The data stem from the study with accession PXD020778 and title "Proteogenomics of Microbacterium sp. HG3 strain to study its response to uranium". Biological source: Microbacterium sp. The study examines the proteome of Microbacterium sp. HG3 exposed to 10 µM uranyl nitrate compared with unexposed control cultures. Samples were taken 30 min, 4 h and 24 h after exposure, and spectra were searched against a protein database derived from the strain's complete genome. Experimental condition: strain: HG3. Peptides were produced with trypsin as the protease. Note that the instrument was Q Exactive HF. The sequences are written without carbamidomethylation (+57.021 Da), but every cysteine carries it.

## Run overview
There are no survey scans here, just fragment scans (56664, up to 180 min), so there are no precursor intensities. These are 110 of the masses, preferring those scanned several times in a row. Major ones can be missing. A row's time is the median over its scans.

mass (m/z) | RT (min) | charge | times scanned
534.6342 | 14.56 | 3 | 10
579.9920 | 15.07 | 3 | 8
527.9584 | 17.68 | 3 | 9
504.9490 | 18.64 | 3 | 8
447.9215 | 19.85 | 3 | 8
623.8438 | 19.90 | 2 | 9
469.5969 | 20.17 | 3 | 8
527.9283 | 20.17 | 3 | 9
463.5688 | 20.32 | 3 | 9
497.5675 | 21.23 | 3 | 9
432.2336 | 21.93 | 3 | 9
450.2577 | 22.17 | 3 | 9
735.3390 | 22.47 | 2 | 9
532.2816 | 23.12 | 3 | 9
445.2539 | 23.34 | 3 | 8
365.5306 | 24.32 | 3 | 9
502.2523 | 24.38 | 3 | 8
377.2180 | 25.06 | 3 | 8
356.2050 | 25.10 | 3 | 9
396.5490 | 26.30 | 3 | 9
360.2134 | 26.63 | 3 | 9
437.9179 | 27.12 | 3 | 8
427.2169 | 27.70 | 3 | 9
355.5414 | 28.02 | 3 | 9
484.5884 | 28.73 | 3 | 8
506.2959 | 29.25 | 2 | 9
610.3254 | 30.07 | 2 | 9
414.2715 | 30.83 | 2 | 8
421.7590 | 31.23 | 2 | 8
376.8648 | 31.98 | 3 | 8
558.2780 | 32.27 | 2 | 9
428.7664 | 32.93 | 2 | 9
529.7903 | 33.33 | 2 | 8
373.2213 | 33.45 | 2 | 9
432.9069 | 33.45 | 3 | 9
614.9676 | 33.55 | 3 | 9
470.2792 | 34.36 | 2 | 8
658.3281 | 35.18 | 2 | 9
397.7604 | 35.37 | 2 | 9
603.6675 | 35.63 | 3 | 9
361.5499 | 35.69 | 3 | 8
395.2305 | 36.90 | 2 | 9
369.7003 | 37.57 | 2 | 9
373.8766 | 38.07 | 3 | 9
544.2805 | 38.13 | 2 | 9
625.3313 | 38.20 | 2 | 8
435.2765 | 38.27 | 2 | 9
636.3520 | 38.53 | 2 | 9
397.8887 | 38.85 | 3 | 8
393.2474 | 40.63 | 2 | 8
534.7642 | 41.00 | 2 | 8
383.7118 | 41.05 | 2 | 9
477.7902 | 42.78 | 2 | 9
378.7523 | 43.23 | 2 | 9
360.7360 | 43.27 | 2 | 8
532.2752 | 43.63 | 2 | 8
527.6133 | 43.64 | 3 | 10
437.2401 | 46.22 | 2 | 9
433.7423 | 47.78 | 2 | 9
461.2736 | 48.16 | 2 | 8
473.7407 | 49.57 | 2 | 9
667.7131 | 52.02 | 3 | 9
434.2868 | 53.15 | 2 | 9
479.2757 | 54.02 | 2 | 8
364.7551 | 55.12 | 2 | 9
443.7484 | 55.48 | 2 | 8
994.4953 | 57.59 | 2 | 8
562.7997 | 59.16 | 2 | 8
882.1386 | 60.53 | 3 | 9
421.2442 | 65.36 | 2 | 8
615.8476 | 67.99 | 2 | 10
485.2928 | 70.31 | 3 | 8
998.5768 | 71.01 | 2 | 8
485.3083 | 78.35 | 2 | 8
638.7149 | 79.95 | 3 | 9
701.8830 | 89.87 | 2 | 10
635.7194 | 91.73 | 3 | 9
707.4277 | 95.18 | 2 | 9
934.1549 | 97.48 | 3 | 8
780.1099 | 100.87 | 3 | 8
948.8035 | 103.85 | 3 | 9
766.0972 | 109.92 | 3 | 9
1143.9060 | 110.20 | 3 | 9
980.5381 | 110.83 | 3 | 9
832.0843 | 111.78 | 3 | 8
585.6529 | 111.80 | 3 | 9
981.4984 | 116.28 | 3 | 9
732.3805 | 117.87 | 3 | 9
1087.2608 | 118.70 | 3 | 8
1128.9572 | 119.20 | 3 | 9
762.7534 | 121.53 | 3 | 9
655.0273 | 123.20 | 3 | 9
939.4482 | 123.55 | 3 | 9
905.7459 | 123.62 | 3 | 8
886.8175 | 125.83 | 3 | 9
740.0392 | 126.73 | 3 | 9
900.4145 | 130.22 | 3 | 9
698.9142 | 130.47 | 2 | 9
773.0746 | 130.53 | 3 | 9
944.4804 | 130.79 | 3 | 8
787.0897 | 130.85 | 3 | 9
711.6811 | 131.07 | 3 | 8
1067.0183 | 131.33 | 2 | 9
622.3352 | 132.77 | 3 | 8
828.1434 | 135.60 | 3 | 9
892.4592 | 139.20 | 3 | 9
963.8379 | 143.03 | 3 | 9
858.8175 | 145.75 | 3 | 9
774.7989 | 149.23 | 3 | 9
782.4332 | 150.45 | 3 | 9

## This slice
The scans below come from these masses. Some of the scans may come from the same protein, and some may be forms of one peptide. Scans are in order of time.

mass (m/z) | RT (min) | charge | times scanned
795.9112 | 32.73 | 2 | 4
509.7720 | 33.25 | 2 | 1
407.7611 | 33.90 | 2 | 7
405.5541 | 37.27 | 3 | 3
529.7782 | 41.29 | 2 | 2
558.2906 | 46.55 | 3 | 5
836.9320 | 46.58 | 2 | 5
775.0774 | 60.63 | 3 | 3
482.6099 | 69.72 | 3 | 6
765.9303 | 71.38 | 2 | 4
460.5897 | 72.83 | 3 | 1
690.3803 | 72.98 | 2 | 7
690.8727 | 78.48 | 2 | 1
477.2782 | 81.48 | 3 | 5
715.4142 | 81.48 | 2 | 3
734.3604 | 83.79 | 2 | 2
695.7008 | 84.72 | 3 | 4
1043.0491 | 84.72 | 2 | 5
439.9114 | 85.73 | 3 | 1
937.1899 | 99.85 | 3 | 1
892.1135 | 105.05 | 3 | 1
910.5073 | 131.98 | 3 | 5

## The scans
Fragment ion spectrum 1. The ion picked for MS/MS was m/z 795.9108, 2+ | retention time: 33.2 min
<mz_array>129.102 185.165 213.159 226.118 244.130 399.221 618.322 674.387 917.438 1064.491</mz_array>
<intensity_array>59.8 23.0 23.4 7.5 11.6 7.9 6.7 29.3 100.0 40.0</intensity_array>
Match: unknown

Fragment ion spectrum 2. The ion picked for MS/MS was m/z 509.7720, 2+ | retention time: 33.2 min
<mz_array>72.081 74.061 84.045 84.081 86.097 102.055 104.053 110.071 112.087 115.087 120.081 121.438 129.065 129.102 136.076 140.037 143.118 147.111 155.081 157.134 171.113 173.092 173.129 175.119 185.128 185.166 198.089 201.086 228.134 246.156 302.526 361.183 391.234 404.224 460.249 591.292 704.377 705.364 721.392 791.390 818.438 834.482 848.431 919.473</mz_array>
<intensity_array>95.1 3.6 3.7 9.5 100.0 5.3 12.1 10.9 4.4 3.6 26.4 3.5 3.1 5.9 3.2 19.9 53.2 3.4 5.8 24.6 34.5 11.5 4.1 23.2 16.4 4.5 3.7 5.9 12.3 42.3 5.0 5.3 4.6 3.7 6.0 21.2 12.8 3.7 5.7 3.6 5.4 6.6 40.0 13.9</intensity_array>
Match: VAGSLMVDAR
Conf.: confident, 99%
Other contenders: none in contention
Fragment annotation:
imm L/I	86.097
imm V	72.081
a2	143.118
y2	246.156
y8	848.431
b2	171.113
y1	175.119
y5	591.292
y9	919.473
y6	704.377
b3	228.134
imm M	104.053
y4	460.249
y3	361.183
imm R-NH3	112.087
int(AG)	129.065

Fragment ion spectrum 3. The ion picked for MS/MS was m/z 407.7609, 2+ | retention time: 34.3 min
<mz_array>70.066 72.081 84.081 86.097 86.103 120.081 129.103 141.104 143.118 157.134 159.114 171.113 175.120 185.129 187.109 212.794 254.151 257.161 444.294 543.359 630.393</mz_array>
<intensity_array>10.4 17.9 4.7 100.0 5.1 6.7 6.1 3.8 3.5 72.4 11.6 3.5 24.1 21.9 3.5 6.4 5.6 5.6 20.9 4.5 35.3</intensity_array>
Match: ALSVAVVR
Conf.: confident, 99%
Other contenders: none in contention
Fragment annotation:
imm L/I	86.097
a2	157.134
y6	630.393
y1	175.120
b2	185.129
y4	444.294
imm V	72.081
int(SV-CO)	159.114
y2-NH3	257.161
b3-H2O	254.151
y5	543.359
int(SV)	187.109
int(VA-CO)	143.118
int(VA)	171.113

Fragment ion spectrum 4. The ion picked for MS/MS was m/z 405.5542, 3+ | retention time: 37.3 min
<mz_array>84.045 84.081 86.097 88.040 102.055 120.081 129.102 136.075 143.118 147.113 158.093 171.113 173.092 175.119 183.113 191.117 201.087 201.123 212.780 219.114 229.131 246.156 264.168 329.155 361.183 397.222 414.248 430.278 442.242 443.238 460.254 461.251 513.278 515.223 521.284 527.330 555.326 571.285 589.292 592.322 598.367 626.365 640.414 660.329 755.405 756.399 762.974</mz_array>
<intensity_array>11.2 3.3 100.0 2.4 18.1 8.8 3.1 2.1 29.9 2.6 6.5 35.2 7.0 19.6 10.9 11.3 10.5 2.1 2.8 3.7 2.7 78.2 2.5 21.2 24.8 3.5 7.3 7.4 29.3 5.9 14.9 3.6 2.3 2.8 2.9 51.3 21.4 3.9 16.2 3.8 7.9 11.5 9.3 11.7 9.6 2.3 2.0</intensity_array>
Match: GRDILAEVDAR
Conf.: confident, 99%
Other contenders: none in contention
Fragment annotation:
imm L/I	86.097
y2	246.156
a5	527.330
b4	442.242
y3	361.183
b5	555.326
b3	329.155
y1	175.119
imm E	102.055
y5	589.292
y4	460.254
y6	660.329
b6	626.365
imm E-H2O	84.045
int(AE)	201.087
b7	755.405
a6	598.367
a4	414.248
int(AE-CO)	173.092
y1-NH3	158.093
y5-H2O	571.285
y2-NH3	229.131
imm D	88.040
y7-NH3	756.399

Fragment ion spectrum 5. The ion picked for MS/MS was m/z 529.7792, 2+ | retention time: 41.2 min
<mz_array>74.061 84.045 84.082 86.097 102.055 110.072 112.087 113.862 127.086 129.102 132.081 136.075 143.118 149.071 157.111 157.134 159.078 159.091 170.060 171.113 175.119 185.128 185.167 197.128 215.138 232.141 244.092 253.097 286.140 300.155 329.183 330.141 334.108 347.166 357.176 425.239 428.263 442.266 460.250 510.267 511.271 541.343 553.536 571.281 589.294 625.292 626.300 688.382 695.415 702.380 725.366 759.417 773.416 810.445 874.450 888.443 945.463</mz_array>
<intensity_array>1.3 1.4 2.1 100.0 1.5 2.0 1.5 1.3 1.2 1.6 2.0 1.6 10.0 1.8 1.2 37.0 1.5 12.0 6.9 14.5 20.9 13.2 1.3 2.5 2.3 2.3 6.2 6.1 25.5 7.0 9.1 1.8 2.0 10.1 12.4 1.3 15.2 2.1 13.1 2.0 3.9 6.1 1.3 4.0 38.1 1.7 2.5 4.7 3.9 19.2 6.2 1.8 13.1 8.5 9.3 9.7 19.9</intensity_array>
Match: LGDAIEIGDR
Conf.: leaning, 70%
Other contenders: LGDALEIGDR [doubtful, 30%]
Fragment annotation (top candidate):
imm L/I	86.097
y5	589.294
b3	286.140
y1	175.119
y9	945.463
y6	702.380
b2	171.113
y4	460.250
y7	773.416
b4	357.176
y3	347.166
a2	143.118
y8	888.443
a4	329.183
int(GDA)	244.092
y5-H2O	571.281
y3-NH3	330.141
imm R-NH3	112.087
imm E	102.055
imm E-H2O	84.045
Probably mixed in: AIDAM(+15.99)IPVGR, 2+, precursor 529.79. Ions: b2 185.128, y2 232.141, b3 300.155, y4 428.263, y5 541.343, y6 688.382, y7 759.417, y8 874.450

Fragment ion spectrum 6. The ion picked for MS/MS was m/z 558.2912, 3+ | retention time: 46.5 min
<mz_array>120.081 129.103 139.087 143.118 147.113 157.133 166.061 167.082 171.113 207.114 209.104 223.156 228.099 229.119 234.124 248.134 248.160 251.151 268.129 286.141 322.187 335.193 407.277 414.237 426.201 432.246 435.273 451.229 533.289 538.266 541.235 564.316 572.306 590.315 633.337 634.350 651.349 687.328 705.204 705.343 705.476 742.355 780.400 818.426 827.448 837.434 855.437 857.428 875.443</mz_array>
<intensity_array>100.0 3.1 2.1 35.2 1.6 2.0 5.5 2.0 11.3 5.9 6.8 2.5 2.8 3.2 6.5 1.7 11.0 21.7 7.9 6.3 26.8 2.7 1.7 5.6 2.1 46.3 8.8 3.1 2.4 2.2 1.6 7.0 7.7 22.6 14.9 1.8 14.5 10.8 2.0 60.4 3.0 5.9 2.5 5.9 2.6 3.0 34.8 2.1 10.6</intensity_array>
Match: IHAIESFGIDGTPSTK
Conf.: confident, 99%
Other contenders: none in contention
Fragment annotation:
imm F	120.081
y7	705.343
y4	432.246
int(GI-CO)	143.118
b8	855.437
b3	322.187
y6	590.315
b2	251.151
b6-H2O	633.337
b6	651.349
int(GI)	171.113
y2	248.160
y7-H2O	687.328
y9	875.443
b4	435.273
y6-H2O	572.306
b5	564.316
int(HA)	209.104
int(GID)	286.141
y8	818.426
y4-H2O	414.237
int(ID)	229.119
y13+++	451.229
y1-H2O	129.103
b8-H2O	837.434
y3	335.193
a8	827.448
a2	223.156
y5	533.289
a4	407.277
y1	147.113

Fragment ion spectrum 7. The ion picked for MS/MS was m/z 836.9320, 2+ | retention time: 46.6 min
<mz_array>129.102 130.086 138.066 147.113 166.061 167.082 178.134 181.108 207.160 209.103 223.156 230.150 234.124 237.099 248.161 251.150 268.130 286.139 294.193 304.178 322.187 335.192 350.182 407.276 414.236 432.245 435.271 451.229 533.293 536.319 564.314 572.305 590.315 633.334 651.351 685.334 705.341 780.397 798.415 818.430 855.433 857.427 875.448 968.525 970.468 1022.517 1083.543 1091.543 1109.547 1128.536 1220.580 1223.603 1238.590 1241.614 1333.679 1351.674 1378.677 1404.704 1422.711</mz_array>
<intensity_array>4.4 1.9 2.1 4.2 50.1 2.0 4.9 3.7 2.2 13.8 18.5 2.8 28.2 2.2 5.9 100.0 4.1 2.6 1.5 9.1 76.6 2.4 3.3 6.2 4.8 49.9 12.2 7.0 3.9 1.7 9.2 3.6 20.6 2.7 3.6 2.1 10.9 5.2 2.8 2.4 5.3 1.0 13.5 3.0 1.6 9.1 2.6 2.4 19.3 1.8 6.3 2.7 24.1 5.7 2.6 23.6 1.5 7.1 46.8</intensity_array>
Same neutral mass as scan 6, in a different charge state and at about the same time. The peaks in common include scan 6's y2, y3, y4, y5, y6, y7, y8 and y9.
Match: IHAIESFGIDGTPSTK
Conf.: confident, 99%
Other contenders: none in contention
Fragment annotation:
b2	251.150
b3	322.187
y4	432.245
y14	1422.711
y12	1238.590
y13	1351.674
y6	590.315
y11	1109.547
a2	223.156
int(HA)	209.103
y9	875.448
b4	435.271
y7	705.341
b5	564.314
b3-H2O	304.178
y10	1022.517
y14-H2O	1404.704
int(HAIE)	451.229
y12-H2O	1220.580
a4	407.276
y2	248.161
b12	1241.614
b8	855.433
y4-H2O	414.236
y1-H2O	129.102
y1	147.113
y5	533.293
int(HA-CO)	181.108
b6	651.351
y6-H2O	572.305
b9	968.525
b7	798.415
y2-H2O	230.150
b6-H2O	633.334
b12-H2O	1223.603
int(GID)	286.139
b10	1083.543
y3	335.192
y11-H2O	1091.543
y8	818.430
y1-NH3	130.086
a5	536.319
a3	294.193

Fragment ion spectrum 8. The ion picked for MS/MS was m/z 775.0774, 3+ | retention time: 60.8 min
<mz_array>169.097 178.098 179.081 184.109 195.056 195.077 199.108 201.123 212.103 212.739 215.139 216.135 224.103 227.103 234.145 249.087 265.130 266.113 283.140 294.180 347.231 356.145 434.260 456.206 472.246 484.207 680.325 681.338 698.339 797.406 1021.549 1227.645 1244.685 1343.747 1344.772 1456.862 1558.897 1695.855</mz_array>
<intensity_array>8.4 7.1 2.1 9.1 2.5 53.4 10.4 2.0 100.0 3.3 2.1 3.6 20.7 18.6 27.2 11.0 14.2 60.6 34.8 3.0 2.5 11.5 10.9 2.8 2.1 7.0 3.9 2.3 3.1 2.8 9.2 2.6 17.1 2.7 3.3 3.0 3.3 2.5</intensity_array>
Match: NPAPEEGATLVPVRDETLSLSK
Conf.: fairly confident, 90%
Other contenders: none in contention
Fragment annotation:
b2	212.103
b3-NH3	266.113
b2-NH3	195.077
b3	283.140
y2	234.145
int(PE)	227.103
y11	1244.685
b3-H2O	265.130
int(PEE)	356.145
y4	434.260
int(PE-CO)	199.108
a2	184.109
int(PA)	169.097
int(PEEGA)	484.207
y2-H2O	216.135
y12	1343.747
y3	347.231
int(TL)	215.139
int(LS)	201.123

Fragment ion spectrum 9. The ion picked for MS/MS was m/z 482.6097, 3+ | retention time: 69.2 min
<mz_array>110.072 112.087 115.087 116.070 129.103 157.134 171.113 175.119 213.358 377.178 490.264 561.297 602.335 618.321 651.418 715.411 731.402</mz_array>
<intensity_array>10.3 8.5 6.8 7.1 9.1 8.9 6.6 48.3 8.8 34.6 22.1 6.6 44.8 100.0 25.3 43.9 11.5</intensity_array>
Match: KM(+15.99)IAAALLGALSDR
Conf.: confident, 99%
Other contenders: none in contention
Fragment annotation:
y6	618.321
y1	175.119
b6	602.335
b7	715.411
y3	377.178
b7-CH4SO	651.418
y4	490.264
y7	731.402
imm R-NH3	112.087
y5	561.297
int(LG)	171.113

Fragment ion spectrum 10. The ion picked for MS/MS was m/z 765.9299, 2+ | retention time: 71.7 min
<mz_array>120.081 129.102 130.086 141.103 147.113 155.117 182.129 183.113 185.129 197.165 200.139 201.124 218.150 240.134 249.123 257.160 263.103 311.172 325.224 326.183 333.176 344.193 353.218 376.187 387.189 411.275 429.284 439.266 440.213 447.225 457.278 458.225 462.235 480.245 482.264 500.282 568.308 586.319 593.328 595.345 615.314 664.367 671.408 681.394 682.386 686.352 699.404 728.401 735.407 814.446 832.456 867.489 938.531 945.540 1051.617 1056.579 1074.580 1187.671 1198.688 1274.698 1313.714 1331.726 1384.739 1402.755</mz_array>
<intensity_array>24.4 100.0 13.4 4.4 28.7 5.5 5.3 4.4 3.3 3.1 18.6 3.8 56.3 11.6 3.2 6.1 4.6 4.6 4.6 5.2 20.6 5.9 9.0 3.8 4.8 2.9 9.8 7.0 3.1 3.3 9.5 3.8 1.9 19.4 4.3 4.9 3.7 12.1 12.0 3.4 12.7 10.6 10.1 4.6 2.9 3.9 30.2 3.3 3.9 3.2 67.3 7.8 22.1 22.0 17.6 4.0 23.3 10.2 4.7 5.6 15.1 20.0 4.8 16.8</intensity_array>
Match: KAGSIELPAALFDAK
Conf.: confident, 99%
Other contenders: none in contention
Fragment annotation:
y1-H2O	129.102
y8	832.456
y2	218.150
b7	699.404
y1	147.113
imm F	120.081
y10	1074.580
b10	938.531
y9	945.540
y3	333.176
y13	1331.726
y4	480.245
b2	200.139
b11	1051.617
y14	1402.755
b13	1313.714
y1-NH3	130.086
int(PAALFD)	615.314
b6	586.319
y5	593.328
b3-NH3	240.134
y6	664.367
y11	1187.671
a7	671.408
a5	429.284
b5	457.278
int(LPAA)	353.218
b9	867.489
b5-H2O	439.266
b3	257.160
b4	344.193
y12	1274.698
b2-H2O	182.129
b4-H2O	326.183
b14	1384.739
int(GSIE)	387.189
b12	1198.688
int(FD)	263.103
b7-H2O	681.394
b2-NH3	183.113
y10-H2O	1056.579
y7	735.407
y2-NH3	201.124
int(LFD)	376.187
b6-H2O	568.308
int(ALFD)	447.225
int(AL)	185.129
y8-H2O	814.446
y4-H2O	462.235

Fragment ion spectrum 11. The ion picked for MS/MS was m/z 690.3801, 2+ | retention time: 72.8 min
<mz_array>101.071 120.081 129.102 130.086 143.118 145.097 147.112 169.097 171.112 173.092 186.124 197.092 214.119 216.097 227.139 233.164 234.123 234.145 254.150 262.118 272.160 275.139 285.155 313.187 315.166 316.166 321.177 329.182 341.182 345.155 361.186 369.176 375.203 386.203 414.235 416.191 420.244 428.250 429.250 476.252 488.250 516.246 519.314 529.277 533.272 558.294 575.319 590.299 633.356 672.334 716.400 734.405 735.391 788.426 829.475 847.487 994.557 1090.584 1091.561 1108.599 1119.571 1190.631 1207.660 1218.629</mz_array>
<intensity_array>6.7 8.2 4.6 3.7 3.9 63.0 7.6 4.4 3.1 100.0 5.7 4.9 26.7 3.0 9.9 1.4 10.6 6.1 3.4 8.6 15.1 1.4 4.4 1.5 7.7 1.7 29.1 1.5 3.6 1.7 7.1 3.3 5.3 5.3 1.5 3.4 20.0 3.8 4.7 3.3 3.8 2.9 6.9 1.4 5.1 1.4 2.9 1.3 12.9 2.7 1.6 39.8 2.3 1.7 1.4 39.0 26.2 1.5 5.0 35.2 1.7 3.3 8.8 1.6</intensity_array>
Match: TAVNFLTNVVSSK
Conf.: confident, 99%
Other contenders: none in contention
Fragment annotation:
b2	173.092
a2	145.097
y7	734.405
y8	847.487
y10	1108.599
y3	321.177
int(VN)	214.119
y9	994.557
y4	420.244
b3	272.160
y6	633.356
int(NF-CO)	234.123
y11	1207.660
int(NF)	262.118
imm F	120.081
int(TNV)	315.166
y1	147.112
int(VNF)	361.186
y5	519.314
y2	234.145
int(VN-CO)	186.124
b4	386.203
int(NFL)	375.203
b5	533.272
y1-H2O	129.102
int(AVN)	285.155
int(AV-CO)	143.118
int(LTNV)	428.250
y1-NH3	130.086
b3-H2O	254.150
y11-NH3	1190.631
b4-NH3	369.176
int(NFLT)	476.252
int(AV)	171.112
int(TN)	216.097
b5-NH3	516.246
y7-H2O	716.400
int(LTN)	329.182
int(NVV)	313.187
int(TNVV)	414.235
y10-H2O	1090.584
y8-H2O	829.475

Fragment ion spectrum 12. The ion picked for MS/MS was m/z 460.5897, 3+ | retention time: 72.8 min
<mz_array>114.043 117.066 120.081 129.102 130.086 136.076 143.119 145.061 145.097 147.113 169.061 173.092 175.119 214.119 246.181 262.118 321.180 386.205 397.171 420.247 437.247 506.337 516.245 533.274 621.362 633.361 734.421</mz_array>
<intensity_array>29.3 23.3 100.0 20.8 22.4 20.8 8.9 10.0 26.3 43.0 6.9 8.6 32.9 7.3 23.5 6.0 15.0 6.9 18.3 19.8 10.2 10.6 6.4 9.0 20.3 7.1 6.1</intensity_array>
Same neutral mass as scan 11, at another charge and at about the same time. The peaks in common include that scan's b2, b4, b5, y1, y3, y4 and y6.
Match: TAVNFLTNVVSSK
Conf.: confident, 99%
Other contenders: none in contention
Fragment annotation:
imm F	120.081
y1	147.113
a2	145.097
y1-NH3	130.086
y1-H2O	129.102
y4	420.247
y3	321.180
b5	533.274
b2	173.092
int(VN)	214.119
y6	633.361
b4	386.205
b5-NH3	516.245
int(NF)	262.118

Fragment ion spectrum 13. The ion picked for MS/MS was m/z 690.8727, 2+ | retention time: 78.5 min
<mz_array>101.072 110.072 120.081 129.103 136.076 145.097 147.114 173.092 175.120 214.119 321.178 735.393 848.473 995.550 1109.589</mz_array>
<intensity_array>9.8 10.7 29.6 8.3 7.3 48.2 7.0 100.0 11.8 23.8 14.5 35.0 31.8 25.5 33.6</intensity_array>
Relative to scan 12, this peptide measures about 0.98 Da heavier. Recurring here: scan 12's b2, y1 and y3.
Match: TAVNFLTN(+0.98)VVSSK
Conf.: fairly confident, 95%
Other contenders: none in contention
Fragment annotation:
b2	173.092
a2	145.097
y7	735.393
y10	1109.589
y8	848.473
imm F	120.081
y9	995.550
int(VN)	214.119
y3	321.178
y1-H2O	129.103
y1	147.114

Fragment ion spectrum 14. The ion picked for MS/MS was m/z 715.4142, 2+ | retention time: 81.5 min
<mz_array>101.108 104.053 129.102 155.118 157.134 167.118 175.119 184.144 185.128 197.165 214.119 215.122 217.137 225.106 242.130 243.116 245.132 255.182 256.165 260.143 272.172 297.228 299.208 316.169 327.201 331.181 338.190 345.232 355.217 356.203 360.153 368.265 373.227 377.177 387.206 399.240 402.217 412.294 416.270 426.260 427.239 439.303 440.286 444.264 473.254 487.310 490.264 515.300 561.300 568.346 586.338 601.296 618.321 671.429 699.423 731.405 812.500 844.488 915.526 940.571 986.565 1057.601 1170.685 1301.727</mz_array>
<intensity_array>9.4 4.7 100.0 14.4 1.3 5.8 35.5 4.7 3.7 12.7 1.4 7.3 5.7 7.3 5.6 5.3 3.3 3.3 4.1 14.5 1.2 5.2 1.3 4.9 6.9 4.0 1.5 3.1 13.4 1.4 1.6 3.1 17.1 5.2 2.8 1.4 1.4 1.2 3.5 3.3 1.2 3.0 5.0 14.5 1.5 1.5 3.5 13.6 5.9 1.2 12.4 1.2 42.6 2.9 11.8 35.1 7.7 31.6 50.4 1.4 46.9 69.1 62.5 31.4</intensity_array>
Against scan 9, this peptide measures about 15.99 Da lighter. The peaks in common include scan 9's y1, y3, y4, y5, y6 and y7. Shifted by that mass: that scan's b6 to 586.338, b7 to 699.423.
Match: KMIAAALLGALSDR
Conf.: confident, 99%
Other contenders: none in contention
Fragment annotation:
y11	1057.601
y12	1170.685
y9	915.526
y10	986.565
y6	618.321
y1	175.119
y7	731.405
y8	844.488
y13	1301.727
b3	373.227
b2	260.143
b4	444.264
b5	515.300
b3-H2O	355.217
b6	586.338
b7	699.423
a1	101.108
b8	812.500
int(IAAA)	327.201
y5	561.300
int(MI-CO)	217.137
b2-H2O	242.130
b2-NH3	243.116
y3	377.177
int(MIA)	316.169
imm M	104.053
int(IAA)	256.165
int(IA)	185.128
y4	490.264
a4	416.270
int(MI)	245.132
a3	345.232
a7	671.429
int(MIAA)	387.206
y3-NH3	360.153
a5	487.310
b10	940.571
int(AAA)	214.119
b3-NH3	356.203
int(IA-CO)	157.134
b4-NH3	427.239
y6-NH3	601.296

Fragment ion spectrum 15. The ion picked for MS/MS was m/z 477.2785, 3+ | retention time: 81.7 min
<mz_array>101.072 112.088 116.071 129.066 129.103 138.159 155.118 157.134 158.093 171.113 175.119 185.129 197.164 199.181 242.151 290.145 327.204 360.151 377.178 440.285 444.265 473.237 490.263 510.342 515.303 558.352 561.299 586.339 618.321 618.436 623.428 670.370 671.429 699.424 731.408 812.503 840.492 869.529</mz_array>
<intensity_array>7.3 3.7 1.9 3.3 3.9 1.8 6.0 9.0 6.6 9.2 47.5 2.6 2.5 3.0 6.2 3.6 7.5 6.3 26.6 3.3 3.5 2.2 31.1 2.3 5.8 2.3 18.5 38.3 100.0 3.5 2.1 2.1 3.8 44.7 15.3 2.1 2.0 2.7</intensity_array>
The same neutral mass as scan 14, at another charge and at about the same time. The peaks in common include scan 14's b7, b8, y1, y3, y4, y5, y6 and y7.
Match: KMIAAALLGALSDR
Conf.: confident, 99%
Other contenders: none in contention
Fragment annotation:
y6	618.321
y1	175.119
b7	699.424
b6	586.339
y4	490.263
y3	377.178
y5	561.299
y7	731.408
int(LG)	171.113
int(IA-CO)	157.134
int(IAAA)	327.204
int(GA-CO)	101.072
y1-NH3	158.093
y3-NH3	360.151
int(LGA)	242.151
b5	515.303
a7	671.429
imm R-NH3	112.088
y2	290.145
b4	444.265
int(GA)	129.066
b9	869.529
int(IA)	185.129
y4-NH3	473.237
b8	812.503

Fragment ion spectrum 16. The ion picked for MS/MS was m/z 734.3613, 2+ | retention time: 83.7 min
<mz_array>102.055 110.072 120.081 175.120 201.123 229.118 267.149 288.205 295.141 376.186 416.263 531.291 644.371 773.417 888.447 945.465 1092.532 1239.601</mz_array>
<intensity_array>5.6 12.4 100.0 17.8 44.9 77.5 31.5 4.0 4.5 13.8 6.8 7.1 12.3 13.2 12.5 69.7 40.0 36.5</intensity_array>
Match: VEFFGDEIDQIR
Conf.: confident, 99%
Other contenders: none in contention
Fragment annotation:
imm F	120.081
b2	229.118
y8	945.465
a2	201.123
y9	1092.532
y10	1239.601
y1	175.120
b3	376.186
y6	773.417
y7	888.447
y5	644.371
y4	531.291
y3	416.263
imm E	102.055
y2	288.205

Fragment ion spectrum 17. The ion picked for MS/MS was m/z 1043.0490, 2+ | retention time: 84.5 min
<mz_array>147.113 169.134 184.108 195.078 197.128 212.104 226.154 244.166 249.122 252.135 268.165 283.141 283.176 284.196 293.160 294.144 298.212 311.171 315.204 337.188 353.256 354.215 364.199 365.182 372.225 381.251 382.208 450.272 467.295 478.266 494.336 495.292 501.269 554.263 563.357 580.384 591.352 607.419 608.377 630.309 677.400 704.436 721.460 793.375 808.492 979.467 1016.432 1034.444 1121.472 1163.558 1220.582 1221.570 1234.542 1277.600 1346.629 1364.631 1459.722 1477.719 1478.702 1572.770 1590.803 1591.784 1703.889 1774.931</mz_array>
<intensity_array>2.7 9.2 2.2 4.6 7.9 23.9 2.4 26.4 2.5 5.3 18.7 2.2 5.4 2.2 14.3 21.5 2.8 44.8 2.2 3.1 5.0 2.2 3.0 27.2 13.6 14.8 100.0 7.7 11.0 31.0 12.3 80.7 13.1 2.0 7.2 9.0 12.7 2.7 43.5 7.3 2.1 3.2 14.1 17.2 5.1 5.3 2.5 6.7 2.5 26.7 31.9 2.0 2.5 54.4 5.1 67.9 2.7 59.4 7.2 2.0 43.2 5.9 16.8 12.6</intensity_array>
Match: NPVAIILSGGPSSVYEEGAPK
Conf.: confident, 99%
Other contenders: none in contention
Fragment annotation:
b4	382.208
b5	495.292
y14	1364.631
y15	1477.719
y13	1277.600
b3	311.171
b6	608.377
y16	1590.803
y12	1220.582
b5-NH3	478.266
b4-NH3	365.182
y11	1163.558
y2	244.166
b2	212.104
b3-NH3	294.144
int(PVA)	268.165
y7	793.375
y17	1703.889
int(PVAI)	381.251
b3-H2O	293.160
b7	721.460
y4	372.225
y5	501.269
b6-NH3	591.352
y18	1774.931
int(PVAII)	494.336
a5	467.295
int(PV-CO)	169.134
a6	580.384
int(PV)	197.128
y6	630.309
a3	283.176
y9	979.467
y14-H2O	1346.629
b8	808.492
b2-NH3	195.078
b7-NH3	704.436
b4-H2O	364.199
int(AII)	298.212
y1	147.113
int(PVAIIL)	607.419
y2-H2O	226.154
int(VAI)	284.196
a2	184.108
y3	315.204
y4-H2O	354.215

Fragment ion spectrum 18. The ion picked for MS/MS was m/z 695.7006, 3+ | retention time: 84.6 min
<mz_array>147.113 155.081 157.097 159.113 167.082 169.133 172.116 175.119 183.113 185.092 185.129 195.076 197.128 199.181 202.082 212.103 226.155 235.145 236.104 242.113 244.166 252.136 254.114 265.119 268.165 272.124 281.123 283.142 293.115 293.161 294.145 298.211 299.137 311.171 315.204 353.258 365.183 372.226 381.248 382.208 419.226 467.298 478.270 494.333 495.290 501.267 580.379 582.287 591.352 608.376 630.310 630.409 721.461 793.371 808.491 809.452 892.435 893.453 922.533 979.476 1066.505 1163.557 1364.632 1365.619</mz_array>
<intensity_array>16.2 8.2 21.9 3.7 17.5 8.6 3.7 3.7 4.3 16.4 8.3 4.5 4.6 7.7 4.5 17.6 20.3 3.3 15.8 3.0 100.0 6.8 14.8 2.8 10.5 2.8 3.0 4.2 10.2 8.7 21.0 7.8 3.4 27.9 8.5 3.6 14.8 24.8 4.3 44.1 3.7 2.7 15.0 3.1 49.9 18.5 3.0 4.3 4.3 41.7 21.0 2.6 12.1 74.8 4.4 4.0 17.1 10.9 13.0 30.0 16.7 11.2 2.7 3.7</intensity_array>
Same neutral mass as scan 17, at another charge and at about the same time. Recurring here: that scan's y3, y4, y5, y6, y7, y9, y11 and y14.
Match: NPVAIILSGGPSSVYEEGAPK
Conf.: confident, 99%
Other contenders: none in contention
Fragment annotation:
y2	244.166
y7	793.371
b5	495.290
b4	382.208
b6	608.376
y9	979.476
b3	311.171
y4	372.226
int(PS-CO)	157.097
y6	630.310
b3-NH3	294.145
y2-H2O	226.155
y5	501.267
b2	212.103
int(PS-H2O)	167.082
y8	892.435
y10	1066.505
int(PS)	185.092
y1	147.113
b5-NH3	478.270
int(PSS-H2O)	254.114
b4-NH3	365.183
b10	922.533
b7	721.461
y11	1163.557
int(PVA)	268.165
int(YE)	293.115
b3-H2O	293.161
int(PV-CO)	169.133
y3	315.204
int(AI)	185.129
int(GP)	155.081
int(AII)	298.211
int(PV)	197.128
int(SGG)	202.082
b2-NH3	195.076
b8	808.491
b6-NH3	591.352
int(PVAI)	381.248
y11++	582.287
int(SGGP)	299.137
int(PVAII)	494.333
a6	580.379
int(GPS)	242.113
int(YE-CO)	265.119
int(PSS)	272.124
y14	1364.632
a5	467.298

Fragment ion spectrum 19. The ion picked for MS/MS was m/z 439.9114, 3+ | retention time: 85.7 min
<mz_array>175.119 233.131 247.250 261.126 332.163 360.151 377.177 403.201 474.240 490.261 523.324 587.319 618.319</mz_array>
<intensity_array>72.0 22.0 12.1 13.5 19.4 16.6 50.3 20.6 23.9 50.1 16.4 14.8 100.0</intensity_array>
Relative to scan 9, this peptide measures about 128.09 Da lighter. The peaks in common include that scan's y1, y3, y4 and y6. Shifted by that mass: that scan's b6 to 474.240 (b5 here), b7 to 587.319 (b6 here).
Match: M(+15.99)IAAALLGALSDR
Conf.: confident, 99%
Other contenders: none in contention
Fragment annotation:
y6	618.319
y1	175.119
y3	377.177
y4	490.261
b5	474.240
a2	233.131
b4	403.201
b3	332.163
y3-NH3	360.151
b6-CH4SO	523.324
b6	587.319
b2	261.126

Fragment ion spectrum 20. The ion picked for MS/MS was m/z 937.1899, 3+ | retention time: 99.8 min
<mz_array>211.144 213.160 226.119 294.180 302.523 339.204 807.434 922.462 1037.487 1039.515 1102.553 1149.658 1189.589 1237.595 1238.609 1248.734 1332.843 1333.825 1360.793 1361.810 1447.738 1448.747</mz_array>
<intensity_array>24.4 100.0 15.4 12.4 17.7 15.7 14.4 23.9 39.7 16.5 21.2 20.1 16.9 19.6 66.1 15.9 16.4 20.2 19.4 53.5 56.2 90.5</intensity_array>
Match: no reliable match

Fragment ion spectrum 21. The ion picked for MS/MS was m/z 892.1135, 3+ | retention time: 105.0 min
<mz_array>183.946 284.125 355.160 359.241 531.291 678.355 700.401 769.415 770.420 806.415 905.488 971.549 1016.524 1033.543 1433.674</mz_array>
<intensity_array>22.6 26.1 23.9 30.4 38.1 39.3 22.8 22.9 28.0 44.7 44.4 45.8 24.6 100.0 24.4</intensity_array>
Match: IAEDLEVITQEGDEVQVQFGDLAR
Conf.: fairly confident, 85%
Other contenders: something unlisted [doubtful, 15%]
Fragment annotation:
y9	1033.543
y7	806.415
y8	905.488
y6	678.355
y5	531.291
y3	359.241
y9-NH3	1016.524

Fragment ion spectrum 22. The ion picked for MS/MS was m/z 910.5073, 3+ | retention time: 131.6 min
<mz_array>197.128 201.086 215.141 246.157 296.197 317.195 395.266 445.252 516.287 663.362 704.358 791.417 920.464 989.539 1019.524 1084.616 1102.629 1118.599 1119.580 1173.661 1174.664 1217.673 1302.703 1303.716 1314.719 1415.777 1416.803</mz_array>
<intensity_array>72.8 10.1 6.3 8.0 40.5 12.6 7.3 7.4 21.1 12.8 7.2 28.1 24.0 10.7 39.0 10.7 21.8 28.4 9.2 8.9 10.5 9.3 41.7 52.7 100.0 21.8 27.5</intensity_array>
Match: ADLPVAHALTLAEIPVVVEQFAQAAR
Conf.: confident, 99%
Other contenders: none in contention
Fragment annotation:
y12	1314.719
int(PV)	197.128
b13 isotope	1303.716
b13	1302.703
int(PVV)	296.197
y9	1019.524
y10	1118.599
y7	791.417
y8	920.464
b11	1102.629
b14	1415.777
y5	516.287
y6	663.362
y3	317.195
b10	989.539
b11-H2O	1084.616
b12 isotope	1174.664
int(AE)	201.086
y11	1217.673
b12	1173.661
y2	246.157
y4	445.252
int(PVVV)	395.266
int(LT)	215.141

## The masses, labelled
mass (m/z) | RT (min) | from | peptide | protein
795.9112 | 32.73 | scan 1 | not assigned | -
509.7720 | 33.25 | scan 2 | VAGSLMVDAR | RDD domain-containing protein (A0A4Y4BA51)
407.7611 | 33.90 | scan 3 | ALSVAVVR | -
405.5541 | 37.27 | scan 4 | GRDILAEVDAR | -
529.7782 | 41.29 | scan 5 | LGDAIEIGDR (I or L uncertain) | RDD domain-containing protein (A0A4Y4BA51)
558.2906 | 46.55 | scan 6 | IHAIESFGIDGTPSTK | rplD
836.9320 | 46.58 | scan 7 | IHAIESFGIDGTPSTK | rplD
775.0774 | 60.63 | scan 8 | NPAPEEGATLVPVRDETLSLSK | RDD domain-containing protein (A0A4Y4BA51)
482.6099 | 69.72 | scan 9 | KM(+15.99)IAAALLGALSDR | rplD
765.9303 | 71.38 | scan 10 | KAGSIELPAALFDAK | rplD
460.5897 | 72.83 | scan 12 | TAVNFLTNVVSSK | rplD
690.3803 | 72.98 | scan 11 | TAVNFLTNVVSSK | rplD
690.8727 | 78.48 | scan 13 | TAVNFLTN(+0.98)VVSSK | rplD
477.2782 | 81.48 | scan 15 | KMIAAALLGALSDR | rplD
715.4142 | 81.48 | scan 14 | KMIAAALLGALSDR | rplD
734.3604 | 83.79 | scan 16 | VEFFGDEIDQIR | -
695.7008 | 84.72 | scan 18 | NPVAIILSGGPSSVYEEGAPK | -
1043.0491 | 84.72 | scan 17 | NPVAIILSGGPSSVYEEGAPK | -
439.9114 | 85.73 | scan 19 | M(+15.99)IAAALLGALSDR | rplD
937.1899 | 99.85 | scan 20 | not assigned | -
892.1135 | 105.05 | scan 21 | IAEDLEVITQEGDEVQVQFGDLAR | -
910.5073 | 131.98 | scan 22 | ADLPVAHALTLAEIPVVVEQFAQAAR | -

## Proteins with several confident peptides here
- Scans 2, 5 and 8: 3 peptides of RDD domain-containing protein (MLI01_16180, A0A4Y4BA51, Microbacterium maritypicum). These scans cover residues 140-149, 339-360 and 404-413 of its 421 residues.
- Scans 6, 7, 9, 10, 11, 12, 13, 14, 15 and 19: 5 peptides of Large ribosomal subunit protein uL4 (rplD, A0A4Y4B138, Microbacterium maritypicum). These scans cover residues 17-31, 108-121 and 127-155 of its 220 residues.